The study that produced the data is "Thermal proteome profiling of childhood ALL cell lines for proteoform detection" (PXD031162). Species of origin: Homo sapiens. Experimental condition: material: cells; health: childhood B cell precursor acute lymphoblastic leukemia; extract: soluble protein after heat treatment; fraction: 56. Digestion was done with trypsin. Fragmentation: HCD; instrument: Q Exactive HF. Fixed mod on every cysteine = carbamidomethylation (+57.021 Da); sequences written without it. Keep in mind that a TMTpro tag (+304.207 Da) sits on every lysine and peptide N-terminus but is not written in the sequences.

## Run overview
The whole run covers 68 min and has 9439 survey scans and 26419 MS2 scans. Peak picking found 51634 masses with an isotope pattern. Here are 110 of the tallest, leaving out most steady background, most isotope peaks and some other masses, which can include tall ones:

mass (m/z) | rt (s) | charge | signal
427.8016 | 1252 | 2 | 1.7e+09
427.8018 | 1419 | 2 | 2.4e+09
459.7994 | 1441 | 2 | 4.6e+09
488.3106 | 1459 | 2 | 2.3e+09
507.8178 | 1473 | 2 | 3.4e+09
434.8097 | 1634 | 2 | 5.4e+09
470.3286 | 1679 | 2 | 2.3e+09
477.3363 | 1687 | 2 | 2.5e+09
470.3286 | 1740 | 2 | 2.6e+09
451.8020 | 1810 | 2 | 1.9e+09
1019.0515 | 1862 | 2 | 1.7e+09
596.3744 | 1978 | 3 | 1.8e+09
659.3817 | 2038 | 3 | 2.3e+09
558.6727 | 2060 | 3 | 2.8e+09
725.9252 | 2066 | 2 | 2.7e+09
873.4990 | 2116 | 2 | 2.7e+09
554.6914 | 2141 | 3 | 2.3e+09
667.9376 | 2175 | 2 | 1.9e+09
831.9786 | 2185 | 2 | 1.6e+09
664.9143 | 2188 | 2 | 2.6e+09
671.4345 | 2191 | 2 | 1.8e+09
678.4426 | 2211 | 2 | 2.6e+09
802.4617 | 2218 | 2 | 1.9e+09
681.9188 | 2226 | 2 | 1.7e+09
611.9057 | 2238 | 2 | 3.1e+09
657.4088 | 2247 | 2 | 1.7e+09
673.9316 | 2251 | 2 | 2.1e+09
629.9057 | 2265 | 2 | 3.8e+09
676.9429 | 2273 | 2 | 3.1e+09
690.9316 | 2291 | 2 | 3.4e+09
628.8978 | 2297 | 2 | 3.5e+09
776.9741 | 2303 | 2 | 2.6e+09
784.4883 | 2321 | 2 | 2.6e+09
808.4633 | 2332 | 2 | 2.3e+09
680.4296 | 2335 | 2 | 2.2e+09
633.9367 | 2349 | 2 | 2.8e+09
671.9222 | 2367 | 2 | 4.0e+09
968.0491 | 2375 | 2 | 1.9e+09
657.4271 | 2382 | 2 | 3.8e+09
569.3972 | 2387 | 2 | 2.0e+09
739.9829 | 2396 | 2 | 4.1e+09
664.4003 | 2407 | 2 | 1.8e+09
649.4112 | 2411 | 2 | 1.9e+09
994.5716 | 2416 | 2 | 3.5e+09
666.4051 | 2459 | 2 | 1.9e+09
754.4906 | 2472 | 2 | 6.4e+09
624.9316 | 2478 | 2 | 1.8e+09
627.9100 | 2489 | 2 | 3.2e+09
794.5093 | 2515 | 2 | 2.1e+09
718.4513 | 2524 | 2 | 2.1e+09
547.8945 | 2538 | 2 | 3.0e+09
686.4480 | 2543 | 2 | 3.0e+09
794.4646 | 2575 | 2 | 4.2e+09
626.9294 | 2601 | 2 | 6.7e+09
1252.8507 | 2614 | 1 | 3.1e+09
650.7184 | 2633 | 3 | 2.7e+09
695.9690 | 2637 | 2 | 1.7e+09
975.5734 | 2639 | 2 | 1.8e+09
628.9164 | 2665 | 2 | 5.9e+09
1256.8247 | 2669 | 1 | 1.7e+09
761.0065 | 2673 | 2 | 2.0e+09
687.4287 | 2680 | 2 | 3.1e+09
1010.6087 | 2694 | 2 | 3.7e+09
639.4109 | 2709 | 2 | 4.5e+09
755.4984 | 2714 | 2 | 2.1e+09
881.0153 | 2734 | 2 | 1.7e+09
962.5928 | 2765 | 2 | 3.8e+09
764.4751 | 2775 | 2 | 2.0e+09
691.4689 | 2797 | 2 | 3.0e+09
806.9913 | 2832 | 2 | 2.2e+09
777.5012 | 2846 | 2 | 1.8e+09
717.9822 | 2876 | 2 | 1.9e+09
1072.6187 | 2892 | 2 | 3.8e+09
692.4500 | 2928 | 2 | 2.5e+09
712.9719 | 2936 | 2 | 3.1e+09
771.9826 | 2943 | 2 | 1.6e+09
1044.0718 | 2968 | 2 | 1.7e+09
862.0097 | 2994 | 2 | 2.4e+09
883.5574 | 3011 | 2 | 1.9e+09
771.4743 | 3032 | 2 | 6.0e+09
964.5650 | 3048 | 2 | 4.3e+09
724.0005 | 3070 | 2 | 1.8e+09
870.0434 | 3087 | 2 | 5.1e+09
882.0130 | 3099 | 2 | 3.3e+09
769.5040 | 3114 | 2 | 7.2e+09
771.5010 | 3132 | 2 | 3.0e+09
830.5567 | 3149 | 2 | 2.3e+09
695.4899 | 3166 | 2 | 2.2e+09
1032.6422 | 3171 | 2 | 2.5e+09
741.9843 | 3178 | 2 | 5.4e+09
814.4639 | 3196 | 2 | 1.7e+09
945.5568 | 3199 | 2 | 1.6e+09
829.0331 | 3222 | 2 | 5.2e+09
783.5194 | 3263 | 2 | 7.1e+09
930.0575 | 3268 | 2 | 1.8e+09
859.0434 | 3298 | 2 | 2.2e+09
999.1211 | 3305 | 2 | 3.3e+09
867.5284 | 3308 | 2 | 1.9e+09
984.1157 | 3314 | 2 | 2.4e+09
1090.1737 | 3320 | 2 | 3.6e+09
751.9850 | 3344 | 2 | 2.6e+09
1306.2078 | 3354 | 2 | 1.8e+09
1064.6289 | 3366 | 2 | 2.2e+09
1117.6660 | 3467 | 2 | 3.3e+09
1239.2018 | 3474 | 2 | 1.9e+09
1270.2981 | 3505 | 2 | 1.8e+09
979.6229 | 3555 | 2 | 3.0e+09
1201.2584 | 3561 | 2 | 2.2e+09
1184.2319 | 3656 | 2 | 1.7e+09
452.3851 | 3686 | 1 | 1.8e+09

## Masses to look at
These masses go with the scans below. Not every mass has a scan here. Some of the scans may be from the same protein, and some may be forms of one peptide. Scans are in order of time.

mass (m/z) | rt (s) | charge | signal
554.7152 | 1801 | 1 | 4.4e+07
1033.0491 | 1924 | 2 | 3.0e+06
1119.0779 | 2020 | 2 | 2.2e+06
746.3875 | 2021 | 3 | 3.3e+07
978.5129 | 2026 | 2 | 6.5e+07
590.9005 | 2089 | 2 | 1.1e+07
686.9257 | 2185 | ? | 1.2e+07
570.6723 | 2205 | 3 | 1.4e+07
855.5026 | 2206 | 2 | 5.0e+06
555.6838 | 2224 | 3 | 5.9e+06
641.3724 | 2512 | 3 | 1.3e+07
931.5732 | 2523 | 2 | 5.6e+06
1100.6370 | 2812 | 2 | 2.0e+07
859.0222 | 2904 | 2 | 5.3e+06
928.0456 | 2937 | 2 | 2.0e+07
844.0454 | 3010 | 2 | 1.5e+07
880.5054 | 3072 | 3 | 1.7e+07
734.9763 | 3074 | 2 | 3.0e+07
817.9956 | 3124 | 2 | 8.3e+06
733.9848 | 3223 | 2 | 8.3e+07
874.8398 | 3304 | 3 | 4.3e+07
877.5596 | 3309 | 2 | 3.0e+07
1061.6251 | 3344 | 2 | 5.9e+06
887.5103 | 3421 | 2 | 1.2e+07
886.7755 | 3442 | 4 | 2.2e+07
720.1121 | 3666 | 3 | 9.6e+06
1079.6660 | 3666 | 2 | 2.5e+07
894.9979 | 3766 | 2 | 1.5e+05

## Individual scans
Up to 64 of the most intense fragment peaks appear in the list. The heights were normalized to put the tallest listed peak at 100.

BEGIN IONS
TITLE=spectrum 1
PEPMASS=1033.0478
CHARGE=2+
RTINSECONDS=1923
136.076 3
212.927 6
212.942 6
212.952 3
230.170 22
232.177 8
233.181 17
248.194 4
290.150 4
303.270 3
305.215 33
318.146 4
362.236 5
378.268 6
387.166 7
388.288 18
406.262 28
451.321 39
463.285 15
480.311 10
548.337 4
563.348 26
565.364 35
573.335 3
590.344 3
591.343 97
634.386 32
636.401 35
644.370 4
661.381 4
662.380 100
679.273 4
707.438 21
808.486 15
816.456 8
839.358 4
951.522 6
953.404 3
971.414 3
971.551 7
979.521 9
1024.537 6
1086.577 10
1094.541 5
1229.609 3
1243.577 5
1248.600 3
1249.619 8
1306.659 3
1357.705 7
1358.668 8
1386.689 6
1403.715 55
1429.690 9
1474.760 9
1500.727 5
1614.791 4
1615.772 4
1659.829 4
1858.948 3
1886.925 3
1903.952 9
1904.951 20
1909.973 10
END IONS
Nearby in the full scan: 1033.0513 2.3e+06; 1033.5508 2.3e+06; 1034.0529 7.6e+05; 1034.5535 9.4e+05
Best match: TGQAPGFSYTDANK (confident)
From: Cytochrome c (CYCS, P62894, Bos taurus), a common contaminant
Fragment assignments: imm(Y) (136.076); whole tag (305.215); a1 (378.268); b1 (406.262); y1 (451.321); b2 (463.285); y2-NH3 (548.337); a3 (563.348); y2 (565.364); b3-H2O (573.335); b3 (591.343); a4 (634.386); y3 (636.401); b4-H2O (644.370); b4 (662.380); b6 (816.456); parent-NH3++ (1024.537); y9 (1306.659); y10-NH3 (1386.689); y10 (1403.715); b11 (1429.690); y11 (1474.760); b12 (1500.727); y13 (1659.829)

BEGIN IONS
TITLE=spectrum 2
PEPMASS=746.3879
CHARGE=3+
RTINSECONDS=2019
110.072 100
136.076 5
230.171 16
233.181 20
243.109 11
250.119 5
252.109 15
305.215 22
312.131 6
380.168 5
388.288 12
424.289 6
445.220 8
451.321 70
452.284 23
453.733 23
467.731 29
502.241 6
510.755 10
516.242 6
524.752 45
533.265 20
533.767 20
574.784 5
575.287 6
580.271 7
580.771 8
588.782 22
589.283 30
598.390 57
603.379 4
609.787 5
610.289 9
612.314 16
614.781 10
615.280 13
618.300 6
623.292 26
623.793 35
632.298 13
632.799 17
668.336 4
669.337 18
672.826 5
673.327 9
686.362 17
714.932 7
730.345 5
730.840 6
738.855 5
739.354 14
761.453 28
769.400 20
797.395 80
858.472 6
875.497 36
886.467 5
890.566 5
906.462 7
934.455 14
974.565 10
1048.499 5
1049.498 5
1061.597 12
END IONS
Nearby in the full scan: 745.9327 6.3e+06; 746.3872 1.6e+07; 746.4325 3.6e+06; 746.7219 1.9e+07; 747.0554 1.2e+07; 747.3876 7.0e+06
Best match: FCGQHNQSVNYFK (confident)
From: A-kinase anchor protein 13 (AKAP13, Q12802)
Fragment assignments: imm(H) (110.072); imm(Y) (136.076); int NQ (243.109); int HN (252.109); whole tag (305.215); int QHN (380.168); a1 (424.289); y1 (451.321); b1 (452.284); b5++ (467.731); b6-NH3++ (516.242); b6++ (524.752); b7-NH3++ (580.271); b7-NH3++ 13C (580.771); b7++ (588.782); b7++ 13C (589.283); y2 (598.390); b2 (612.314); b8-H2O++ (623.292); b8-H2O++ 13C (623.793); b8++ (632.298); b8++ 13C (632.799); b3 (669.337); b9-H2O++ (672.826); b9-H2O++ 13C (673.327); b10-NH3++ (730.345); b10++ (738.855); y3 (761.453); a4 (769.400); b4 (797.395); y4-NH3 (858.472); y4 (875.497); a5 (906.462); b5 (934.455); y5 (974.565); b6 (1048.499); b6 13C (1049.498); y6 (1061.597)

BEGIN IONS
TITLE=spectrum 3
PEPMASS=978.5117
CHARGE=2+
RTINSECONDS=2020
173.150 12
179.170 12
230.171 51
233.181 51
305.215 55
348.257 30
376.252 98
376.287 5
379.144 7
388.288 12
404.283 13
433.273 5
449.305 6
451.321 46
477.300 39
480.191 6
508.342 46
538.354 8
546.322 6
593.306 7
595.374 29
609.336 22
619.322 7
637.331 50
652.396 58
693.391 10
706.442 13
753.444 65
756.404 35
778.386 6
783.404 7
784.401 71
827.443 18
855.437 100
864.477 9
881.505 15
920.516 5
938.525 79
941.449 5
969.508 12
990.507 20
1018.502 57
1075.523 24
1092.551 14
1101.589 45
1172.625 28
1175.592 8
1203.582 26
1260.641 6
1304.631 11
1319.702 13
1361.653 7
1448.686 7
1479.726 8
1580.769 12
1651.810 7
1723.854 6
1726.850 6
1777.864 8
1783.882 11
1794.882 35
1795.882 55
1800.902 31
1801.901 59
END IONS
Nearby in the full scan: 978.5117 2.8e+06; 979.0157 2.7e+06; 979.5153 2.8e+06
Best match: ATCFAYGQTGSGK (confident)
From: Kinesin-like protein KIF2C (KIF2C, Q99661) (or a close relative)
Fragment assignments: whole tag (305.215); a1 (348.257); b1 (376.252); int CFA (379.144); a2 (449.305); y1 (451.321); b2 (477.300); int TCFA (480.191); y2 (508.342); y3 (595.374); a3 (609.336); b3-H2O (619.322); b3 (637.331); y4 (652.396); y5 (753.444); a4 (756.404); b4 (784.401); a5 (827.443); b5 (855.437); y6-NH3 (864.477); y6 (881.505); y7-H2O (920.516); y7 (938.525); parent-H2O++ (969.508); a6 (990.507); b6 (1018.502); b7 (1075.523); y8 (1101.589); y9 (1172.625); a8 (1175.592); b8 (1203.582); b9 (1304.631); y10 (1319.702); b10 (1361.653); b11 (1448.686); y11 (1479.726); y12 (1580.769)

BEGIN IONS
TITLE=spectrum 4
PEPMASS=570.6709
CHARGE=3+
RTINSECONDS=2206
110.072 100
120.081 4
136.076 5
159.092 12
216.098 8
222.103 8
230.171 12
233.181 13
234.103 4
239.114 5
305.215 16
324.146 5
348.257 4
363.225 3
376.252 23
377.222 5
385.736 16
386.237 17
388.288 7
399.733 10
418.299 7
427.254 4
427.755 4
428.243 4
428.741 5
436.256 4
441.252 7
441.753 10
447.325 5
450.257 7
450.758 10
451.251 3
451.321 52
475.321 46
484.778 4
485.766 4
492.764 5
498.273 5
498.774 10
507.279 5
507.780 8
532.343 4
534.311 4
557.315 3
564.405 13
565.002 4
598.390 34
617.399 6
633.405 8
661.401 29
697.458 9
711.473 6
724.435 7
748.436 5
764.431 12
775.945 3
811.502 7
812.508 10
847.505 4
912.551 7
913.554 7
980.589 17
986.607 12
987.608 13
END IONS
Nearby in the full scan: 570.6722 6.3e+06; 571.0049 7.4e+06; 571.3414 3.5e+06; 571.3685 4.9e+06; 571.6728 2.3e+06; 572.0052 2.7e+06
Best match: AVWHTNVFK (confident)
From: SHC SH2 domain-binding protein 1 (SHCBP1, Q8NEM2)
Fragment assignments: imm(H) (110.072); imm(F) (120.081); imm(W) (159.092); int TN (216.098); int HT (239.114); whole tag (305.215); int WH (324.146); a1 (348.257); b1 (376.252); b4++ (399.733); b5-H2O++ (441.252); a2 (447.325); b5++ (450.257); y1 (451.321); b2 (475.321); b6-H2O++ (498.273); b6++ (507.279); parent-NH3+++ (565.002); y2 (598.390); a3 (633.405); b3 (661.401); y3 (697.458); y4 (811.502); y5 (912.551); y5 13C (913.554)

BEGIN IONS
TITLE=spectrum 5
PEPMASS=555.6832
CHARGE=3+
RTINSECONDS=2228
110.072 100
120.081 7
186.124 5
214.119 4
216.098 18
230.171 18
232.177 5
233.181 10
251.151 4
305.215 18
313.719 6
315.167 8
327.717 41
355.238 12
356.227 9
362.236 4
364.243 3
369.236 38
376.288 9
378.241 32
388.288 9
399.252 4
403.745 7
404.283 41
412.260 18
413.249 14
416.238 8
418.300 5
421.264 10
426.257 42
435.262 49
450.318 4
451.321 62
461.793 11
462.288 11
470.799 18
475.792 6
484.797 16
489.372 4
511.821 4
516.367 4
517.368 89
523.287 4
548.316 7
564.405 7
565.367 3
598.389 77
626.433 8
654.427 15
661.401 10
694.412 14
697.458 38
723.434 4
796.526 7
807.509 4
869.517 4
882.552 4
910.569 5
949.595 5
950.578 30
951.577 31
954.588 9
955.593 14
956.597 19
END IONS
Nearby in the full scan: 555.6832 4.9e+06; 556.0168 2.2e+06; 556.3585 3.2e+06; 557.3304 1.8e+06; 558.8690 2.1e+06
Best match: VLHTNVVFK (confident)
From: Neurogenic locus notch homolog protein 1 (NOTCH1, P46531)
Fragment assignments: imm(H) (110.072); imm(F) (120.081); int NV-CO (186.124); int NV (214.119); int TN (216.098); int LH (251.151); whole tag (305.215); int TNV (315.167); b3++ (327.717); b4-H2O++ (369.236); a1 (376.288); b4++ (378.241); b1 (404.283); b5-H2O++ (426.257); b5++ (435.262); y1 (451.321); b6-H2O++ (475.792); b6++ (484.797); a2 (489.372); b2 (517.368); y2 (598.389); a3 (626.433); b3 (654.427); y3 (697.458); y4 (796.526); b5 (869.517); y5 (910.569); b6-H2O (950.578); b6-H2O 13C (951.577)

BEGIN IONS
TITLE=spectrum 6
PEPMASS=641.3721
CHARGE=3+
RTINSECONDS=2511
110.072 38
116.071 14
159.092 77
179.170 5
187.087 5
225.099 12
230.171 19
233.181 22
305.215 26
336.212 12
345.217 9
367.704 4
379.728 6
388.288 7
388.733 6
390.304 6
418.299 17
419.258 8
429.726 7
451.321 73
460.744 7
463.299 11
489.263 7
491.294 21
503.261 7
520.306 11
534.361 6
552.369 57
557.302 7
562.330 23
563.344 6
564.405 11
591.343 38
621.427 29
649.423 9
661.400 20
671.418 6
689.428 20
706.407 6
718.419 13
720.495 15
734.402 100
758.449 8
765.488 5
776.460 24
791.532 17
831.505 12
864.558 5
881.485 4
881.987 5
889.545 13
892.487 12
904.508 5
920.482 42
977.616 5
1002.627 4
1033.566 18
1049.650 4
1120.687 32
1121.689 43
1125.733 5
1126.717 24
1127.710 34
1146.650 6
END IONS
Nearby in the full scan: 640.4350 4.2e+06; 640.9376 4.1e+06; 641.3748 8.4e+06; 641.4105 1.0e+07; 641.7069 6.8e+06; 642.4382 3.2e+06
Best match: NTAE[Methyl]WLLSHTK (fairly confident)
From: Purine nucleoside phosphorylase (PNP, P00491)
Fragment assignments: imm(H) (110.072); imm(W) (159.092); int SH (225.099); whole tag (305.215); y3-H2O++ (336.212); y3++ (345.217); y4-H2O++ (379.728); y4++ (388.733); b1 (419.258); y1 (451.321); b2 (520.306); y2-H2O (534.361); y2 (552.369); a3 (563.344); b3 (591.343); y3-H2O (671.418); y3 (689.428); a4 (706.407); b4 (734.402); y4-H2O (758.449); y4 (776.460); y5 (889.545); a5 (892.487); b5 (920.482); y6 (1002.627); b6 (1033.566); b7 (1146.650)

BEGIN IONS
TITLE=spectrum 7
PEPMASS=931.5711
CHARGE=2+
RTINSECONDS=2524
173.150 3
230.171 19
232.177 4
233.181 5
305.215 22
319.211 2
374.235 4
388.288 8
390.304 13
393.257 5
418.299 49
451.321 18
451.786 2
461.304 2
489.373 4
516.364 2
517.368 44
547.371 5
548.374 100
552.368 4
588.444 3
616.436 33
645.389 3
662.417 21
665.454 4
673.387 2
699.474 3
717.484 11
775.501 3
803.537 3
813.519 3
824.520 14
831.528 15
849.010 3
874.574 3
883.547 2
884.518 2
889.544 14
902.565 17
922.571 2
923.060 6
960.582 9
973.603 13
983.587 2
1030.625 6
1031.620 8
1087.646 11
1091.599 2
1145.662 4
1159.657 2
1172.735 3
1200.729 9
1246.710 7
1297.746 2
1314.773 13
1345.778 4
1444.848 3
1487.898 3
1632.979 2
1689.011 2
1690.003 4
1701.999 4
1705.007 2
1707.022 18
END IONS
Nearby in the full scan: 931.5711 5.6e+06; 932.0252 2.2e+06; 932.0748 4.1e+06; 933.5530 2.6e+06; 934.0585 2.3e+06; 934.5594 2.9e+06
Best match: LVVTNAAGGLNPK (confident)
From: Purine nucleoside phosphorylase (PNP, P00491)
Fragment assignments: whole tag (305.215); a1 (390.304); b1 (418.299); y1 (451.321); a2 (489.373); b2 (517.368); y2 (548.374); a3 (588.444); b3 (616.436); y3-NH3 (645.389); y3 (662.417); y11++ (673.387); b4-H2O (699.474); b4 (717.484); y4 (775.501); a5 (803.537); b5-H2O (813.519); b5 (831.528); a6 (874.574); y6 (889.544); b6 (902.565); parent-H2O++ (922.571); parent-NH3++ (923.060); y7 (960.582); b7 (973.603); b8 (1030.625); y8 (1031.620); b9 (1087.646); y9 (1145.662); a10 (1172.735); b10 (1200.729); y10 (1246.710); b11-NH3 (1297.746); b11 (1314.773); y11 (1345.778); y12 (1444.848)

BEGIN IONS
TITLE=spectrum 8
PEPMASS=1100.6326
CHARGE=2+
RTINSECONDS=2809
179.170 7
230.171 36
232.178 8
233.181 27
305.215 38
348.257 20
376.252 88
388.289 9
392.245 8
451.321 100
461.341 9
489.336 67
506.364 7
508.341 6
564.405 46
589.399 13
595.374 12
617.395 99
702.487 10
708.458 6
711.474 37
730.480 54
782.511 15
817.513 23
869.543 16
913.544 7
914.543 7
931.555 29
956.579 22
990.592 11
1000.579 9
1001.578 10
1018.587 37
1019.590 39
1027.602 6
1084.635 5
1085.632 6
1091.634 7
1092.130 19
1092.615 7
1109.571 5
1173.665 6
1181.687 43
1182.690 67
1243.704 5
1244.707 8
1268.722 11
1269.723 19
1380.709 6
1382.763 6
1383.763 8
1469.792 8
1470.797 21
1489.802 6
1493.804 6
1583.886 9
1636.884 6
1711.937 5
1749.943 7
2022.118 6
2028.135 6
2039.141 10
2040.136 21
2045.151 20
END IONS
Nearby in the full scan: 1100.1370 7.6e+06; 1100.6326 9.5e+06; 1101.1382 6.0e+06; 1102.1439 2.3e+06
Best match: ALQLSNSPGASSAFLK picked at isotope +1 (fairly confident)
From: A-kinase anchor protein 13 (AKAP13, Q12802)
Fragment assignments: whole tag (305.215); a1 (348.257); b1 (376.252); y1 (451.321); a2 (461.341); b2 (489.336); y2 (564.405); a3 (589.399); b3 (617.395); a4 (702.487); y3 (711.474); b4 (730.480); y4 (782.511); b5 (817.513); y5 (869.543); b6-H2O (913.544); b6-H2O 13C (914.543); b6 (931.555); y6 (956.579); a7 (990.592); b7-H2O (1000.579); b7-H2O 13C (1001.578); b7 (1018.587); b7 13C (1019.590); y8 (1084.635); y8 13C (1085.632); parent-NH3++ (1091.634); parent-NH3++ 13C (1092.130); y9 (1181.687); y9 13C (1182.690); b10 (1243.704); b10 13C (1244.707); y10 (1268.722); y10 13C (1269.723); y11 (1382.763); y11 13C (1383.763); y12 (1469.792); b13-H2O (1470.797)

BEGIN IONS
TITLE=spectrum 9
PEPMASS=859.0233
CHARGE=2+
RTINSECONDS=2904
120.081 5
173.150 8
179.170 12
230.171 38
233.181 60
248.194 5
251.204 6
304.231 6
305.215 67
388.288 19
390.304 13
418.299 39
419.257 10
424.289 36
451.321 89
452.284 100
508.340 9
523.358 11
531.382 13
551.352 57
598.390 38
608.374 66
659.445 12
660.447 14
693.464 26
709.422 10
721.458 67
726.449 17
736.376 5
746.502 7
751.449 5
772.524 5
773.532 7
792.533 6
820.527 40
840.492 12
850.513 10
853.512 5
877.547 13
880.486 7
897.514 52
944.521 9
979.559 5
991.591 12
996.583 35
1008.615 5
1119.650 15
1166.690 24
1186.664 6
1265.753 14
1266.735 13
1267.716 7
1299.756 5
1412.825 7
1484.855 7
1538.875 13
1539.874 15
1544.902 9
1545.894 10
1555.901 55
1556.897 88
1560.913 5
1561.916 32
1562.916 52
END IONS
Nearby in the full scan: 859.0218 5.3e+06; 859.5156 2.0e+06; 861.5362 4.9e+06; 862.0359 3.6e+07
Best match: FVGIVGNQFK (confident)
From: SHC SH2 domain-binding protein 1 (SHCBP1, Q8NEM2)
Fragment assignments: imm(F) (120.081); whole tag (305.215); a1 (424.289); y1 (451.321); b1 (452.284); a2 (523.358); b2 (551.352); y2 (598.390); b3 (608.374); a4 (693.464); y3-NH3 (709.422); b4 (721.458); y3 (726.449); a5 (792.533); b5 (820.527); y4 (840.492); parent-NH3++ (850.513); b6 (877.547); y5-NH3 (880.486); y5 (897.514); y6-NH3 (979.559); b7 (991.591); y6 (996.583); b8 (1119.650); y8 (1166.690); y9 (1265.753)

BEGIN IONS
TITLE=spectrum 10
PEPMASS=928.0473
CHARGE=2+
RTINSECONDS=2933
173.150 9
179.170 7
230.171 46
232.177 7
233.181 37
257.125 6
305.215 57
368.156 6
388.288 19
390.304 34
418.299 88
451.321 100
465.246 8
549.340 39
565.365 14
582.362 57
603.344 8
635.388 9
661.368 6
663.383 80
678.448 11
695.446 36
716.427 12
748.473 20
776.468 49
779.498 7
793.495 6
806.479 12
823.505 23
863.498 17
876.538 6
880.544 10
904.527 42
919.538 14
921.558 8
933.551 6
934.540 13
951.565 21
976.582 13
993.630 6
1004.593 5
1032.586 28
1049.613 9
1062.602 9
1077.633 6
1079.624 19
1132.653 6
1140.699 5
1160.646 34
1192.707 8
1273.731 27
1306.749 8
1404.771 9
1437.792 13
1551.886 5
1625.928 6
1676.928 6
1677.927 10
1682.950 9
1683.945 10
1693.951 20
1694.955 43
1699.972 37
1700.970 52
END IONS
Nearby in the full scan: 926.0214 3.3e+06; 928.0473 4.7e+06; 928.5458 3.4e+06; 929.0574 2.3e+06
Best match: LMNIQQQLMK (confident)
From: A-kinase anchor protein 13 (AKAP13, Q12802)
Fragment assignments: int QQ (257.125); whole tag (305.215); a1 (390.304); b1 (418.299); y1 (451.321); b2 (549.340); y2 (582.362); a3 (635.388); b3 (663.383); y3 (695.446); a4 (748.473); b4 (776.468); y4-NH3 (806.479); y4 (823.505); a5 (876.538); b5 (904.527); parent-NH3++ (919.538); y5-NH3 (934.540); y5 (951.565); a6 (1004.593); b6 (1032.586); y6-NH3 (1062.602); y6 (1079.624); a7 (1132.653); b7 (1160.646); y7 (1192.707); b8 (1273.731); y8 (1306.749); b9 (1404.771); y9 (1437.792)

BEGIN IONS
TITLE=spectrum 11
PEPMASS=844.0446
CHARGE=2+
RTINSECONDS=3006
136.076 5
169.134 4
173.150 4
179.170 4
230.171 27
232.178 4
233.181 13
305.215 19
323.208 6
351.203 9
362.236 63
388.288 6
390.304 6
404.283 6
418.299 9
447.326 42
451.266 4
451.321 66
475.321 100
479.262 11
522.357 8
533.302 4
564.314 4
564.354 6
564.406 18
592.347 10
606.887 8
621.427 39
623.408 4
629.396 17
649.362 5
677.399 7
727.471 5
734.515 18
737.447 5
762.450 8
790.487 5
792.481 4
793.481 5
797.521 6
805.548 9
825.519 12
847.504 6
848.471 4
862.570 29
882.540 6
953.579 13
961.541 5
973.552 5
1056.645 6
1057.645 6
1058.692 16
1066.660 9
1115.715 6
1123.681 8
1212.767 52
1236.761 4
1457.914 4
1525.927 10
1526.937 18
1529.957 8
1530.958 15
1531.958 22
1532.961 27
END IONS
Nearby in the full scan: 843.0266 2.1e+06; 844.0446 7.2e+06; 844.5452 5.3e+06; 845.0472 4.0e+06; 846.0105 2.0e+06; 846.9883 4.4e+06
Best match: GLPGPVGALGLK (confident)
From: Collagen alpha-1(V) chain (COL5A1, P20908)
Fragment assignments: whole tag (305.215); int PGPV (351.203); b1 (362.236); a2 (447.326); y1 (451.321); b2 (475.321); int PGPVGA (479.262); y2 (564.406); y10++ (606.887); y3 (621.427); b4 (629.396); y4 (734.515); a6 (797.521); y5 (805.548); b6 (825.519); y6 (862.570); b7 (882.540); b8 (953.579); y8 (1058.692); b9 (1066.660); y9 (1115.715); b10 (1123.681); y10 (1212.767); b11 (1236.761)

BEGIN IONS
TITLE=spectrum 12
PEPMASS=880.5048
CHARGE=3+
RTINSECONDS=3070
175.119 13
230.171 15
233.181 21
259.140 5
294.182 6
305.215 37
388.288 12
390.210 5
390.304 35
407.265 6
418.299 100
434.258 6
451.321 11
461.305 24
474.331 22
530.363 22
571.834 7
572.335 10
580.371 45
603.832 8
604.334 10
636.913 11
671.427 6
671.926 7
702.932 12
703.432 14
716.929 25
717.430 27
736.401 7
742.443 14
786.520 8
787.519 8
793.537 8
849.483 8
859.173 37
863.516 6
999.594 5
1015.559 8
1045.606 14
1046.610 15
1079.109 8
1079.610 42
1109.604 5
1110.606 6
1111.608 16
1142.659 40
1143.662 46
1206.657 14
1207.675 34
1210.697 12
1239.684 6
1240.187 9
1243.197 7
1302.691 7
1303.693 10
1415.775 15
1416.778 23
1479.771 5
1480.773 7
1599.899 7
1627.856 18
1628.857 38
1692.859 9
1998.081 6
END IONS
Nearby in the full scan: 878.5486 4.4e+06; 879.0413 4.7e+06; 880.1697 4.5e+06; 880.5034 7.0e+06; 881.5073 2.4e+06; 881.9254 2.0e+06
Best match: LPKPDLCPPVLYTLM[Oxidation]TR picked at isotope +1 (confident)
From: Protein-tyrosine kinase 2-beta (PTK2B, Q14289)
Fragment assignments: y1 (175.119); y2-NH3 (259.140); int PPV (294.182); whole tag (305.215); a1 (390.304); int PPVL (407.265); b1 (418.299); b3++ (474.331); y10-CH4SO++ (571.834); y10-CH4SO++ 13C (572.335); b5++ (580.371); y10++ (603.832); y10++ 13C (604.334); b6++ (636.913); b7++ (716.929); b7++ 13C (717.430); y6-CH4SO (736.401); int PKPD (742.443); y7-CH4SO (849.483); b10++ (863.516); int PKPDLC (1015.559); y9-CH4SO (1045.606); y9-CH4SO 13C (1046.610); y9 (1109.604); y9 13C (1110.606); y10-CH4SO (1142.659); y10-CH4SO 13C (1143.662); y10 (1206.657); y11-CH4SO (1302.691); y11-CH4SO 13C (1303.693); y12-CH4SO (1415.775); y12-CH4SO 13C (1416.778); y12 (1479.771); y12 13C (1480.773); y14-CH4SO (1627.856); y14-CH4SO 13C (1628.857)

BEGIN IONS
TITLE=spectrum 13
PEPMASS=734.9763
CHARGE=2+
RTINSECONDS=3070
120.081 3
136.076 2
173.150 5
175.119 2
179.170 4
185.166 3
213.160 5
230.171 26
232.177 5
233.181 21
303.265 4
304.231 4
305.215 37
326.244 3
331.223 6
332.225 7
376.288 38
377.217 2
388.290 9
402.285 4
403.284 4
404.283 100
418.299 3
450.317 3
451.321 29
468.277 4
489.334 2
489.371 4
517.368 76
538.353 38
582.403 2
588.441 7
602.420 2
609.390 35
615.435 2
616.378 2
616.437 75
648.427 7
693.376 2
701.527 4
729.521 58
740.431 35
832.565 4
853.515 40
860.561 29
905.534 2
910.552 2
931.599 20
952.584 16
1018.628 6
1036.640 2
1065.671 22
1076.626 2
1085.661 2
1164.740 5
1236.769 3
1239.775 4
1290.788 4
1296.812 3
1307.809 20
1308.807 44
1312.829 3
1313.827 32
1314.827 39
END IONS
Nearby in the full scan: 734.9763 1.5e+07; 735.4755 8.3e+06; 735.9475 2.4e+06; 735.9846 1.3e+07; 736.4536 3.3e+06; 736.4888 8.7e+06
Best match: VLVLMASK (confident)
From: Serine/threonine-protein phosphatase 4 regulatory subunit 3A (PPP4R3A, Q6IN85)
Fragment assignments: int LV-CO (185.166); int LV (213.160); whole tag (305.215); int LVL (326.244); a1 (376.288); b1 (404.283); y1 (451.321); y6-NH3++ (468.277); a2 (489.371); b2 (517.368); y2 (538.353); a3 (588.441); y3 (609.390); b3 (616.437); a4 (701.527); b4 (729.521); y4 (740.431); a5 (832.565); y5 (853.515); b5 (860.561); b6 (931.599); y6 (952.584); b7 (1018.628); y7 (1065.671)

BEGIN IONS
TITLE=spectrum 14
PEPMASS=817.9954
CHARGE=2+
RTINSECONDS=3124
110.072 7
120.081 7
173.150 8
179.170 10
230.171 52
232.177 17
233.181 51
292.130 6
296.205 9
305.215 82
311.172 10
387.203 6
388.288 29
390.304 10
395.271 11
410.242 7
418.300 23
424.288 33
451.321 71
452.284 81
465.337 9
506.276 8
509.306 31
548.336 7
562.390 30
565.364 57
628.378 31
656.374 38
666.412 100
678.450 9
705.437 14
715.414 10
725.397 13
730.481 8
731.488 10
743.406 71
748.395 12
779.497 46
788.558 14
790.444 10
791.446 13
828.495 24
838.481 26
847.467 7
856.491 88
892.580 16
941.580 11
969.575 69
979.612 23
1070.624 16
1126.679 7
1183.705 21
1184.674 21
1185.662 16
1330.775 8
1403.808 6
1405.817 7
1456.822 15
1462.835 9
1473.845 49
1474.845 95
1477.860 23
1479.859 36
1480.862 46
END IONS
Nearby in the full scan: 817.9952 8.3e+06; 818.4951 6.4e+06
Best match: FGFSLITNK (confident)
From: Purine nucleoside phosphorylase (PNP, P00491)
Fragment assignments: imm(F) (120.081); int GFS (292.130); whole tag (305.215); a1 (424.288); y1 (451.321); b1 (452.284); b2 (509.306); y2-NH3 (548.336); y2 (565.364); a3 (628.378); b3 (656.374); y3 (666.412); a4 (715.414); b4-H2O (725.397); b4 (743.406); y4 (779.497); a5 (828.495); b5-H2O (838.481); b5 (856.491); y5 (892.580); a6 (941.580); b6 (969.575); y6 (979.612); b7 (1070.624); y7 (1126.679); y8 (1183.705); b8 (1184.674)

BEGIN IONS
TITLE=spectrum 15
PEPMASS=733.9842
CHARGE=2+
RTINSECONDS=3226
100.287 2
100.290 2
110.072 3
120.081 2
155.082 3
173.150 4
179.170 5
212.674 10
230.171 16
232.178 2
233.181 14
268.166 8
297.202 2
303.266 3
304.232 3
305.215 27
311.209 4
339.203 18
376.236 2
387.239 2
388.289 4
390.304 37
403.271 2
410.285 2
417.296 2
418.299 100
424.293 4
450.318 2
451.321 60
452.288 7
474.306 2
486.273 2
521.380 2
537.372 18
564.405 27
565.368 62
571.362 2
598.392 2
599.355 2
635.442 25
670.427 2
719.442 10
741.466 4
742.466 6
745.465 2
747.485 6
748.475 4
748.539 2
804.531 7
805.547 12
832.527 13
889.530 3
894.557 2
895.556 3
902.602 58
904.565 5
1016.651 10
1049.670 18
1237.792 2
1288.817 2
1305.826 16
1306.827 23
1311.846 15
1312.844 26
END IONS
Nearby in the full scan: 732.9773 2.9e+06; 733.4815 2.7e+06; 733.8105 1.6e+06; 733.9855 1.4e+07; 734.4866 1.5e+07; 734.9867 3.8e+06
Best match: LFPGLAIK (confident)
From: Kinesin-like protein KIF2C (KIF2C, Q99661)
Fragment assignments: imm(F) (120.081); int PG (155.082); int PGL (268.166); whole tag (305.215); int PGLA (339.203); a1 (390.304); b1 (418.299); y1 (451.321); int PGLAI (452.288); a2 (537.372); y2 (564.405); b2 (565.368); y3 (635.442); b4 (719.442); a5 (804.531); y5 (805.547); b5 (832.527); y6 (902.602); b7 (1016.651); y7 (1049.670)

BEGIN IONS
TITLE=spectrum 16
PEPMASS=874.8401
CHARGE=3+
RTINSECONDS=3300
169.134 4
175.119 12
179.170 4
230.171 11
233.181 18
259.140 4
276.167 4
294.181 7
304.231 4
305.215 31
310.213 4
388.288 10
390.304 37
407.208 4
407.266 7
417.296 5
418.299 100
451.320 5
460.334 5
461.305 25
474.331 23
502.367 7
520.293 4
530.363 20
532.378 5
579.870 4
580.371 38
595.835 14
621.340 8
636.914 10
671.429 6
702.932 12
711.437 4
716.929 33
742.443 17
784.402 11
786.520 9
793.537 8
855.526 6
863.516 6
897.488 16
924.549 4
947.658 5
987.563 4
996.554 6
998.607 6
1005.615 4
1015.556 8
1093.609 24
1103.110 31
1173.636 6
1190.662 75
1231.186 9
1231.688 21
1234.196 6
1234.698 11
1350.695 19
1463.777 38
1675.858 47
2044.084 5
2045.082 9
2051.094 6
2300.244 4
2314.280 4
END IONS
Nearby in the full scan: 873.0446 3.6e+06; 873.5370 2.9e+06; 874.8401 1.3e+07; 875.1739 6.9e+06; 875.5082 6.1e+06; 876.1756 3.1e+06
Best match: LPKPDLCPPVLYTLMTR (confident)
From: Protein-tyrosine kinase 2-beta (PTK2B, Q14289)
Fragment assignments: y1 (175.119); y2-NH3 (259.140); y2 (276.167); int PPV (294.181); whole tag (305.215); int PVL (310.213); a1 (390.304); y3 (407.208); int PPVL (407.266); b1 (418.299); b3++ (474.331); int PK-CO (502.367); y4 (520.293); int PK (530.363); b5++ (580.371); y10++ (595.835); y5 (621.340); b6++ (636.914); b7++ (716.929); int PKPD (742.443); y6 (784.402); int PKPDL (855.526); b10++ (863.516); y7 (897.488); b3 (947.658); y8 (996.554); int PKPDLC (1015.556); y9 (1093.609); y16++ (1103.110); y10-NH3 (1173.636); y10 (1190.662); y11 (1350.695); y12 (1463.777); y14 (1675.858)

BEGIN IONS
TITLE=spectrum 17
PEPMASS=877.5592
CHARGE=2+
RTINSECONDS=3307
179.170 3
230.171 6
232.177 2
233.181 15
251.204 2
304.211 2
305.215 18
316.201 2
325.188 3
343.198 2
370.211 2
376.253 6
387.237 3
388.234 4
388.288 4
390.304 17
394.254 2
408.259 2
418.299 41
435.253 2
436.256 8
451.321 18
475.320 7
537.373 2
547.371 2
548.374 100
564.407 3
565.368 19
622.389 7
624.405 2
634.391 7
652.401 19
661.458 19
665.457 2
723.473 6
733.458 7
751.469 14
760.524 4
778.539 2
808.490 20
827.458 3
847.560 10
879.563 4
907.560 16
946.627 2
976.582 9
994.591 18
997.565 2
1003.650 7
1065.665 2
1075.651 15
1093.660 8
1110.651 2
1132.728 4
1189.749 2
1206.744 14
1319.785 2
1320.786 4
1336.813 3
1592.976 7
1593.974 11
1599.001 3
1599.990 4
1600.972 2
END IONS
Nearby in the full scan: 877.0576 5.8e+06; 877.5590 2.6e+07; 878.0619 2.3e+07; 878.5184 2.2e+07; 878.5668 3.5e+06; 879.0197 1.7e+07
Best match: IFSVGVSVLPK (confident)
From: Protein KHNYN (KHNYN, O15037)
Fragment assignments: whole tag (305.215); int SVGV (343.198); a1 (390.304); b1 (418.299); y1 (451.321); a2 (537.373); y2 (548.374); b2 (565.368); a3 (624.405); b3-H2O (634.391); b3 (652.401); y3 (661.458); a4 (723.473); b4-H2O (733.458); b4 (751.469); y4 (760.524); b5 (808.490); y5 (847.560); a6 (879.563); b6 (907.560); y6 (946.627); b7-H2O (976.582); b7 (994.591); y7 (1003.650); a8 (1065.665); b8-H2O (1075.651); b8 (1093.660); y9 (1189.749); b9 (1206.744); y10-NH3 (1319.785); y10 (1336.813)

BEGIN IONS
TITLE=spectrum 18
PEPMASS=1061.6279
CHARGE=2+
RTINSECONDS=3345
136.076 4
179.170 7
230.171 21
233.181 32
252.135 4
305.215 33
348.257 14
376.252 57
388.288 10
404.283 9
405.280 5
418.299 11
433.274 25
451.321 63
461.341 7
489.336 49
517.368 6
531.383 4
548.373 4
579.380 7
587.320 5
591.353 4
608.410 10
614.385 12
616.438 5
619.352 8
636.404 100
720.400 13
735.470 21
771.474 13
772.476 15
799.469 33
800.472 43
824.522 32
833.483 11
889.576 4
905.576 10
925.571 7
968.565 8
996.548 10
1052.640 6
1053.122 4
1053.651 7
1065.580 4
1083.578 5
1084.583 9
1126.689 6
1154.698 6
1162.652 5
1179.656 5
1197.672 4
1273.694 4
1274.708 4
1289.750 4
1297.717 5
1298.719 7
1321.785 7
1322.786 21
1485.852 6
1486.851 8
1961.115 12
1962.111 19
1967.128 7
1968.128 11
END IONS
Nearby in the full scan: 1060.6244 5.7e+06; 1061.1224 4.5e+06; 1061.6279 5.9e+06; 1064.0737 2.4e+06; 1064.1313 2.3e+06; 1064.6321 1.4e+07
Best match: QWTLYSLTPLYK picked at isotope +1 (fairly confident)
From: Centromere protein L (CENPL, Q8N0S6)
Fragment assignments: imm(Y) (136.076); whole tag (305.215); a1 (405.280); b1 (433.274); y1 (451.321); a2 (591.353); y2 (614.385); b2 (619.352); b3 (720.400); y4 (824.522); b4 (833.483); y5 (925.571); b5 (996.548); b6-H2O (1065.580); b6 (1083.578); b6 13C (1084.583); b8 (1297.717); b8 13C (1298.719); y10-NH3 (1485.852); y10-NH3 13C (1486.851)

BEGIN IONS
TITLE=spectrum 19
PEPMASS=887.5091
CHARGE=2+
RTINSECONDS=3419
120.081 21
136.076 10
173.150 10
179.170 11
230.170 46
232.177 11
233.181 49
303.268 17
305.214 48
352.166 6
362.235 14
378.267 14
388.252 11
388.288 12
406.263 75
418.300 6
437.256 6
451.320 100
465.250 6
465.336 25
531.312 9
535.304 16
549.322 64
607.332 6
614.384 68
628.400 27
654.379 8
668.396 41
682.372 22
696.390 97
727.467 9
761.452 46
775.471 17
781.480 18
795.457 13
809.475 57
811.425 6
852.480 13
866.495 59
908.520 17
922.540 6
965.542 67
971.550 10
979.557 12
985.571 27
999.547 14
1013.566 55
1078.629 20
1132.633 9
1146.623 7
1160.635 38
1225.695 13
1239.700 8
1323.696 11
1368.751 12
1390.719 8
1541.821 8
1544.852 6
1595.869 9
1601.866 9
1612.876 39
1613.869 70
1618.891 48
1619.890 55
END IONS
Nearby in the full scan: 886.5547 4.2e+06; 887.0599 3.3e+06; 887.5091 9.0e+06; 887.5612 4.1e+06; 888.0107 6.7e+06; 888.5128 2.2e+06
Best match: TE[Methyl]FLGFFYK (fairly confident)
From: Serine/threonine-protein phosphatase 4 regulatory subunit 3A (PPP4R3A, Q6IN85)
Fragment assignments: imm(F) (120.081); imm(Y) (136.076); whole tag (305.214); int GFF (352.166); a1 (378.267); b1 (406.263); y1 (451.320); int FLGF (465.250); b2-H2O (531.312); b2 (549.322); y2 (614.384); a3 (668.396); b3 (696.390); y3 (761.452); a4 (781.480); b4 (809.475); b5 (866.495); y4 (908.520); y5 (965.542); a6 (985.571); b6 (1013.566); y6 (1078.629); a7 (1132.633); b7 (1160.635); y7 (1225.695); b8 (1323.696); y8 (1368.751)

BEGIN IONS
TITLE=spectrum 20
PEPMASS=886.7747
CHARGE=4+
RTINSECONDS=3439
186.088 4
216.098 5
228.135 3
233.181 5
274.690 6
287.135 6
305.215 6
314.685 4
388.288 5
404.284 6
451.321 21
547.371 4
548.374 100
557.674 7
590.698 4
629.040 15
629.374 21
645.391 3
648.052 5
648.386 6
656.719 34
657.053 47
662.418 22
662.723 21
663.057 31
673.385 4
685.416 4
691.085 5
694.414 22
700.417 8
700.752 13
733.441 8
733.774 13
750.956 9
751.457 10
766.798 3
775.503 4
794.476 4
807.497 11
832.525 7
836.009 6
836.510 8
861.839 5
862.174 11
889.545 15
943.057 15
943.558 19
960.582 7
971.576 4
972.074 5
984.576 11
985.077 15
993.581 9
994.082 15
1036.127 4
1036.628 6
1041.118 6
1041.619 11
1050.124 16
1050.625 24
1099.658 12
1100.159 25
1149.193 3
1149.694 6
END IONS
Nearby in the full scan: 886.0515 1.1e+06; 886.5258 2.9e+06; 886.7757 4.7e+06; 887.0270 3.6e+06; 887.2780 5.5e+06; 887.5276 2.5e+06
Best match: VTFPVRVFHLLGVDTLVVTNAAGGLNPK picked at isotope +1 (fairly confident)
From: Purine nucleoside phosphorylase (PNP, P00491)
Fragment assignments: int NA (186.088); int TN (216.098); int LN (228.135); y2++ (274.690); int TNA (287.135); whole tag (305.215); b1 (404.284); y1 (451.321); y2 (548.374); b12+++ (557.674); b13+++ (590.698); b14+++ (629.040); b14+++ 13C (629.374); y3-NH3 (645.391); y3 (662.418); b15+++ (662.723); b15+++ 13C (663.057); b9++ (694.414); b16+++ (700.417); b16+++ 13C (700.752); b17+++ (733.441); b17+++ 13C (733.774); b10++ (750.956); b10++ 13C (751.457); y4 (775.503); b11++ (807.497); y5 (832.525); b12++ (836.009); b12++ 13C (836.510); b21+++ (861.839); b21+++ 13C (862.174); y6 (889.545); b14++ (943.057); y7-NH3 (943.558); y7 (960.582); b15-H2O++ (984.576); b15-H2O++ 13C (985.077); b15++ (993.581); b15++ 13C (994.082); b16-H2O++ (1041.118); b16-NH3++ (1041.619); b16++ (1050.124); b16++ 13C (1050.625); b17++ (1099.658); b17++ 13C (1100.159); b18++ (1149.193); b18++ 13C (1149.694)

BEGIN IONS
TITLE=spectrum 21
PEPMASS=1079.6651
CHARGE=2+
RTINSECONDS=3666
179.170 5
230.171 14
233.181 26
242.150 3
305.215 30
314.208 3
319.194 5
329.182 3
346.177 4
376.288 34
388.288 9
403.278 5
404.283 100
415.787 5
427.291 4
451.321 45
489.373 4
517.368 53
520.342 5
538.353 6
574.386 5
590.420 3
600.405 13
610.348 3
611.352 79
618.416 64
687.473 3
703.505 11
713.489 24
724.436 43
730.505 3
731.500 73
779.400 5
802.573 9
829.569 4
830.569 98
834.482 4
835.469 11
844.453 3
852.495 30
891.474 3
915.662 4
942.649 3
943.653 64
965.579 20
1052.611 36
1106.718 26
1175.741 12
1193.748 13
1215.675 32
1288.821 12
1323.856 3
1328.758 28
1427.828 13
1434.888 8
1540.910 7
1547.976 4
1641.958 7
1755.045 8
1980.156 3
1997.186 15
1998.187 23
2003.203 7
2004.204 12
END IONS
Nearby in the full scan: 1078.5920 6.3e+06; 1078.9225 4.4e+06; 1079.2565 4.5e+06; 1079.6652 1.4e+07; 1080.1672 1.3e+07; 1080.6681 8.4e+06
Best match: VLTLVLYSLQICK (confident)
From: Protein-tyrosine kinase 2-beta (PTK2B, Q14289)
Fragment assignments: int LQ (242.150); whole tag (305.215); int TLV (314.208); int SLQ (329.182); a1 (376.288); b1 (404.283); int LTLV (427.291); y1 (451.321); a2 (489.373); b2 (517.368); a3 (590.420); b3-H2O (600.405); y2 (611.352); b3 (618.416); a4 (703.505); b4-H2O (713.489); y3 (724.436); b4 (731.500); a5 (802.573); b5 (830.569); y4-H2O (834.482); y4-NH3 (835.469); y4 (852.495); a6 (915.662); b6 (943.653); y5 (965.579); y6 (1052.611); b7 (1106.718); b8-H2O (1175.741); b8 (1193.748); y7 (1215.675); b9-H2O (1288.821); y8 (1328.758); y9 (1427.828); b10 (1434.888); y10 (1540.910); b11 (1547.976); y11 (1641.958); y12 (1755.045)

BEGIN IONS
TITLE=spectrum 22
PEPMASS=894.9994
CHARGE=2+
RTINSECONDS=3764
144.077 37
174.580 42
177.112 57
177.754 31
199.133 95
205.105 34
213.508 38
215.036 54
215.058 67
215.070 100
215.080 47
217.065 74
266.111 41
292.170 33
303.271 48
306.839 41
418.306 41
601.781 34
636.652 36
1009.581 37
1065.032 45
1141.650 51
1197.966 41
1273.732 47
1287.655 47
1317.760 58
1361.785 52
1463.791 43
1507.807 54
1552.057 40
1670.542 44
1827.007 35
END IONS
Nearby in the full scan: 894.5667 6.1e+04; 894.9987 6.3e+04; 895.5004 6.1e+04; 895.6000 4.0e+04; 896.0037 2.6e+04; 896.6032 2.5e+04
Best match: not identified

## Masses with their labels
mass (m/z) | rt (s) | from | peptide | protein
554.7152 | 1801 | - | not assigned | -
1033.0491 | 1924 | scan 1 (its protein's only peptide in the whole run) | TGQAPGFSYTDANK | CYCS of Bos taurus, a contaminant (rests on one peptide)
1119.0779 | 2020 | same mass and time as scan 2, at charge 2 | FCGQHNQSVNYFK | AKAP13
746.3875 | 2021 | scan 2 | FCGQHNQSVNYFK | AKAP13
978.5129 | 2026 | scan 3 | ATCFAYGQTGSGK | KIF2C (or a close relative)
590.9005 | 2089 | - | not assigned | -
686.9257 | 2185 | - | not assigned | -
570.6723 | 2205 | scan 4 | AVWHTNVFK | SHCBP1
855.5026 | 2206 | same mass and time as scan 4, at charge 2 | AVWHTNVFK | SHCBP1
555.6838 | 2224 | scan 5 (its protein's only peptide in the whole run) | VLHTNVVFK | NOTCH1 (rests on one peptide)
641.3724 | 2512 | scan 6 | NTAE[Methyl]WLLSHTK | PNP
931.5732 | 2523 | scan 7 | LVVTNAAGGLNPK | PNP
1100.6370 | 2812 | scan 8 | ALQLSNSPGASSAFLK picked at isotope +1 | AKAP13
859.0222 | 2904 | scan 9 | FVGIVGNQFK | SHCBP1
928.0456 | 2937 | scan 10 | LMNIQQQLMK | AKAP13
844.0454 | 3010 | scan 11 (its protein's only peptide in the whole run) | GLPGPVGALGLK | COL5A1 (rests on one peptide)
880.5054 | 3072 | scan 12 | LPKPDLCPPVLYTLM[Oxidation]TR picked at isotope +1 | PTK2B
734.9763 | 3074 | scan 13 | VLVLMASK | PPP4R3A
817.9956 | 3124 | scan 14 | FGFSLITNK | PNP
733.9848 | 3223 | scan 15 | LFPGLAIK | KIF2C
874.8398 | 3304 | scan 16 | LPKPDLCPPVLYTLMTR | PTK2B
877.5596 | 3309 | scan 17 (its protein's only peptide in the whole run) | IFSVGVSVLPK | KHNYN (rests on one peptide)
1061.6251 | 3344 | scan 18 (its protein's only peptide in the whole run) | QWTLYSLTPLYK picked at isotope +1 | CENPL (rests on one peptide)
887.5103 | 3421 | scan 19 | TE[Methyl]FLGFFYK | PPP4R3A
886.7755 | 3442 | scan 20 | VTFPVRVFHLLGVDTLVVTNAAGGLNPK picked at isotope +1 | PNP
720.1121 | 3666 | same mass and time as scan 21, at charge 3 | VLTLVLYSLQICK | PTK2B
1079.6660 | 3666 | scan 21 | VLTLVLYSLQICK | PTK2B
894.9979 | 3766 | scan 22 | not assigned | -

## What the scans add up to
- Scans 2, 8 and 10: 3 peptides of A-kinase anchor protein 13 (AKAP13, Q12802). These scans cover residues 279-288, 977-992 and 2100-2112 of its 2813 residues.
- Scans 3 and 15: 2 peptides of Kinesin-like protein KIF2C (KIF2C, Q99661). These scans cover residues 11-18 and 342-354 of its 725 residues. 1 of the peptides could also come from a close relative.
- Scans 4 and 9: 2 peptides of SHC SH2 domain-binding protein 1 (SHCBP1, Q8NEM2). These scans cover residues 117-125 and 651-660 of its 672 residues.
- Scans 6, 7, 14 and 20: 4 peptides of Purine nucleoside phosphorylase (PNP, P00491). These scans cover residues 12-22, 96-123 and 236-244 of its 289 residues.
- Scans 12, 16 and 21: 2 peptides of Protein-tyrosine kinase 2-beta (PTK2B, Q14289). These scans cover residues 523-535 and 644-660 of its 1009 residues.
- Scans 13 and 19: 2 peptides of Serine/threonine-protein phosphatase 4 regulatory subunit 3A (PPP4R3A, Q6IN85). These scans cover residues 471-479 and 540-547 of its 833 residues.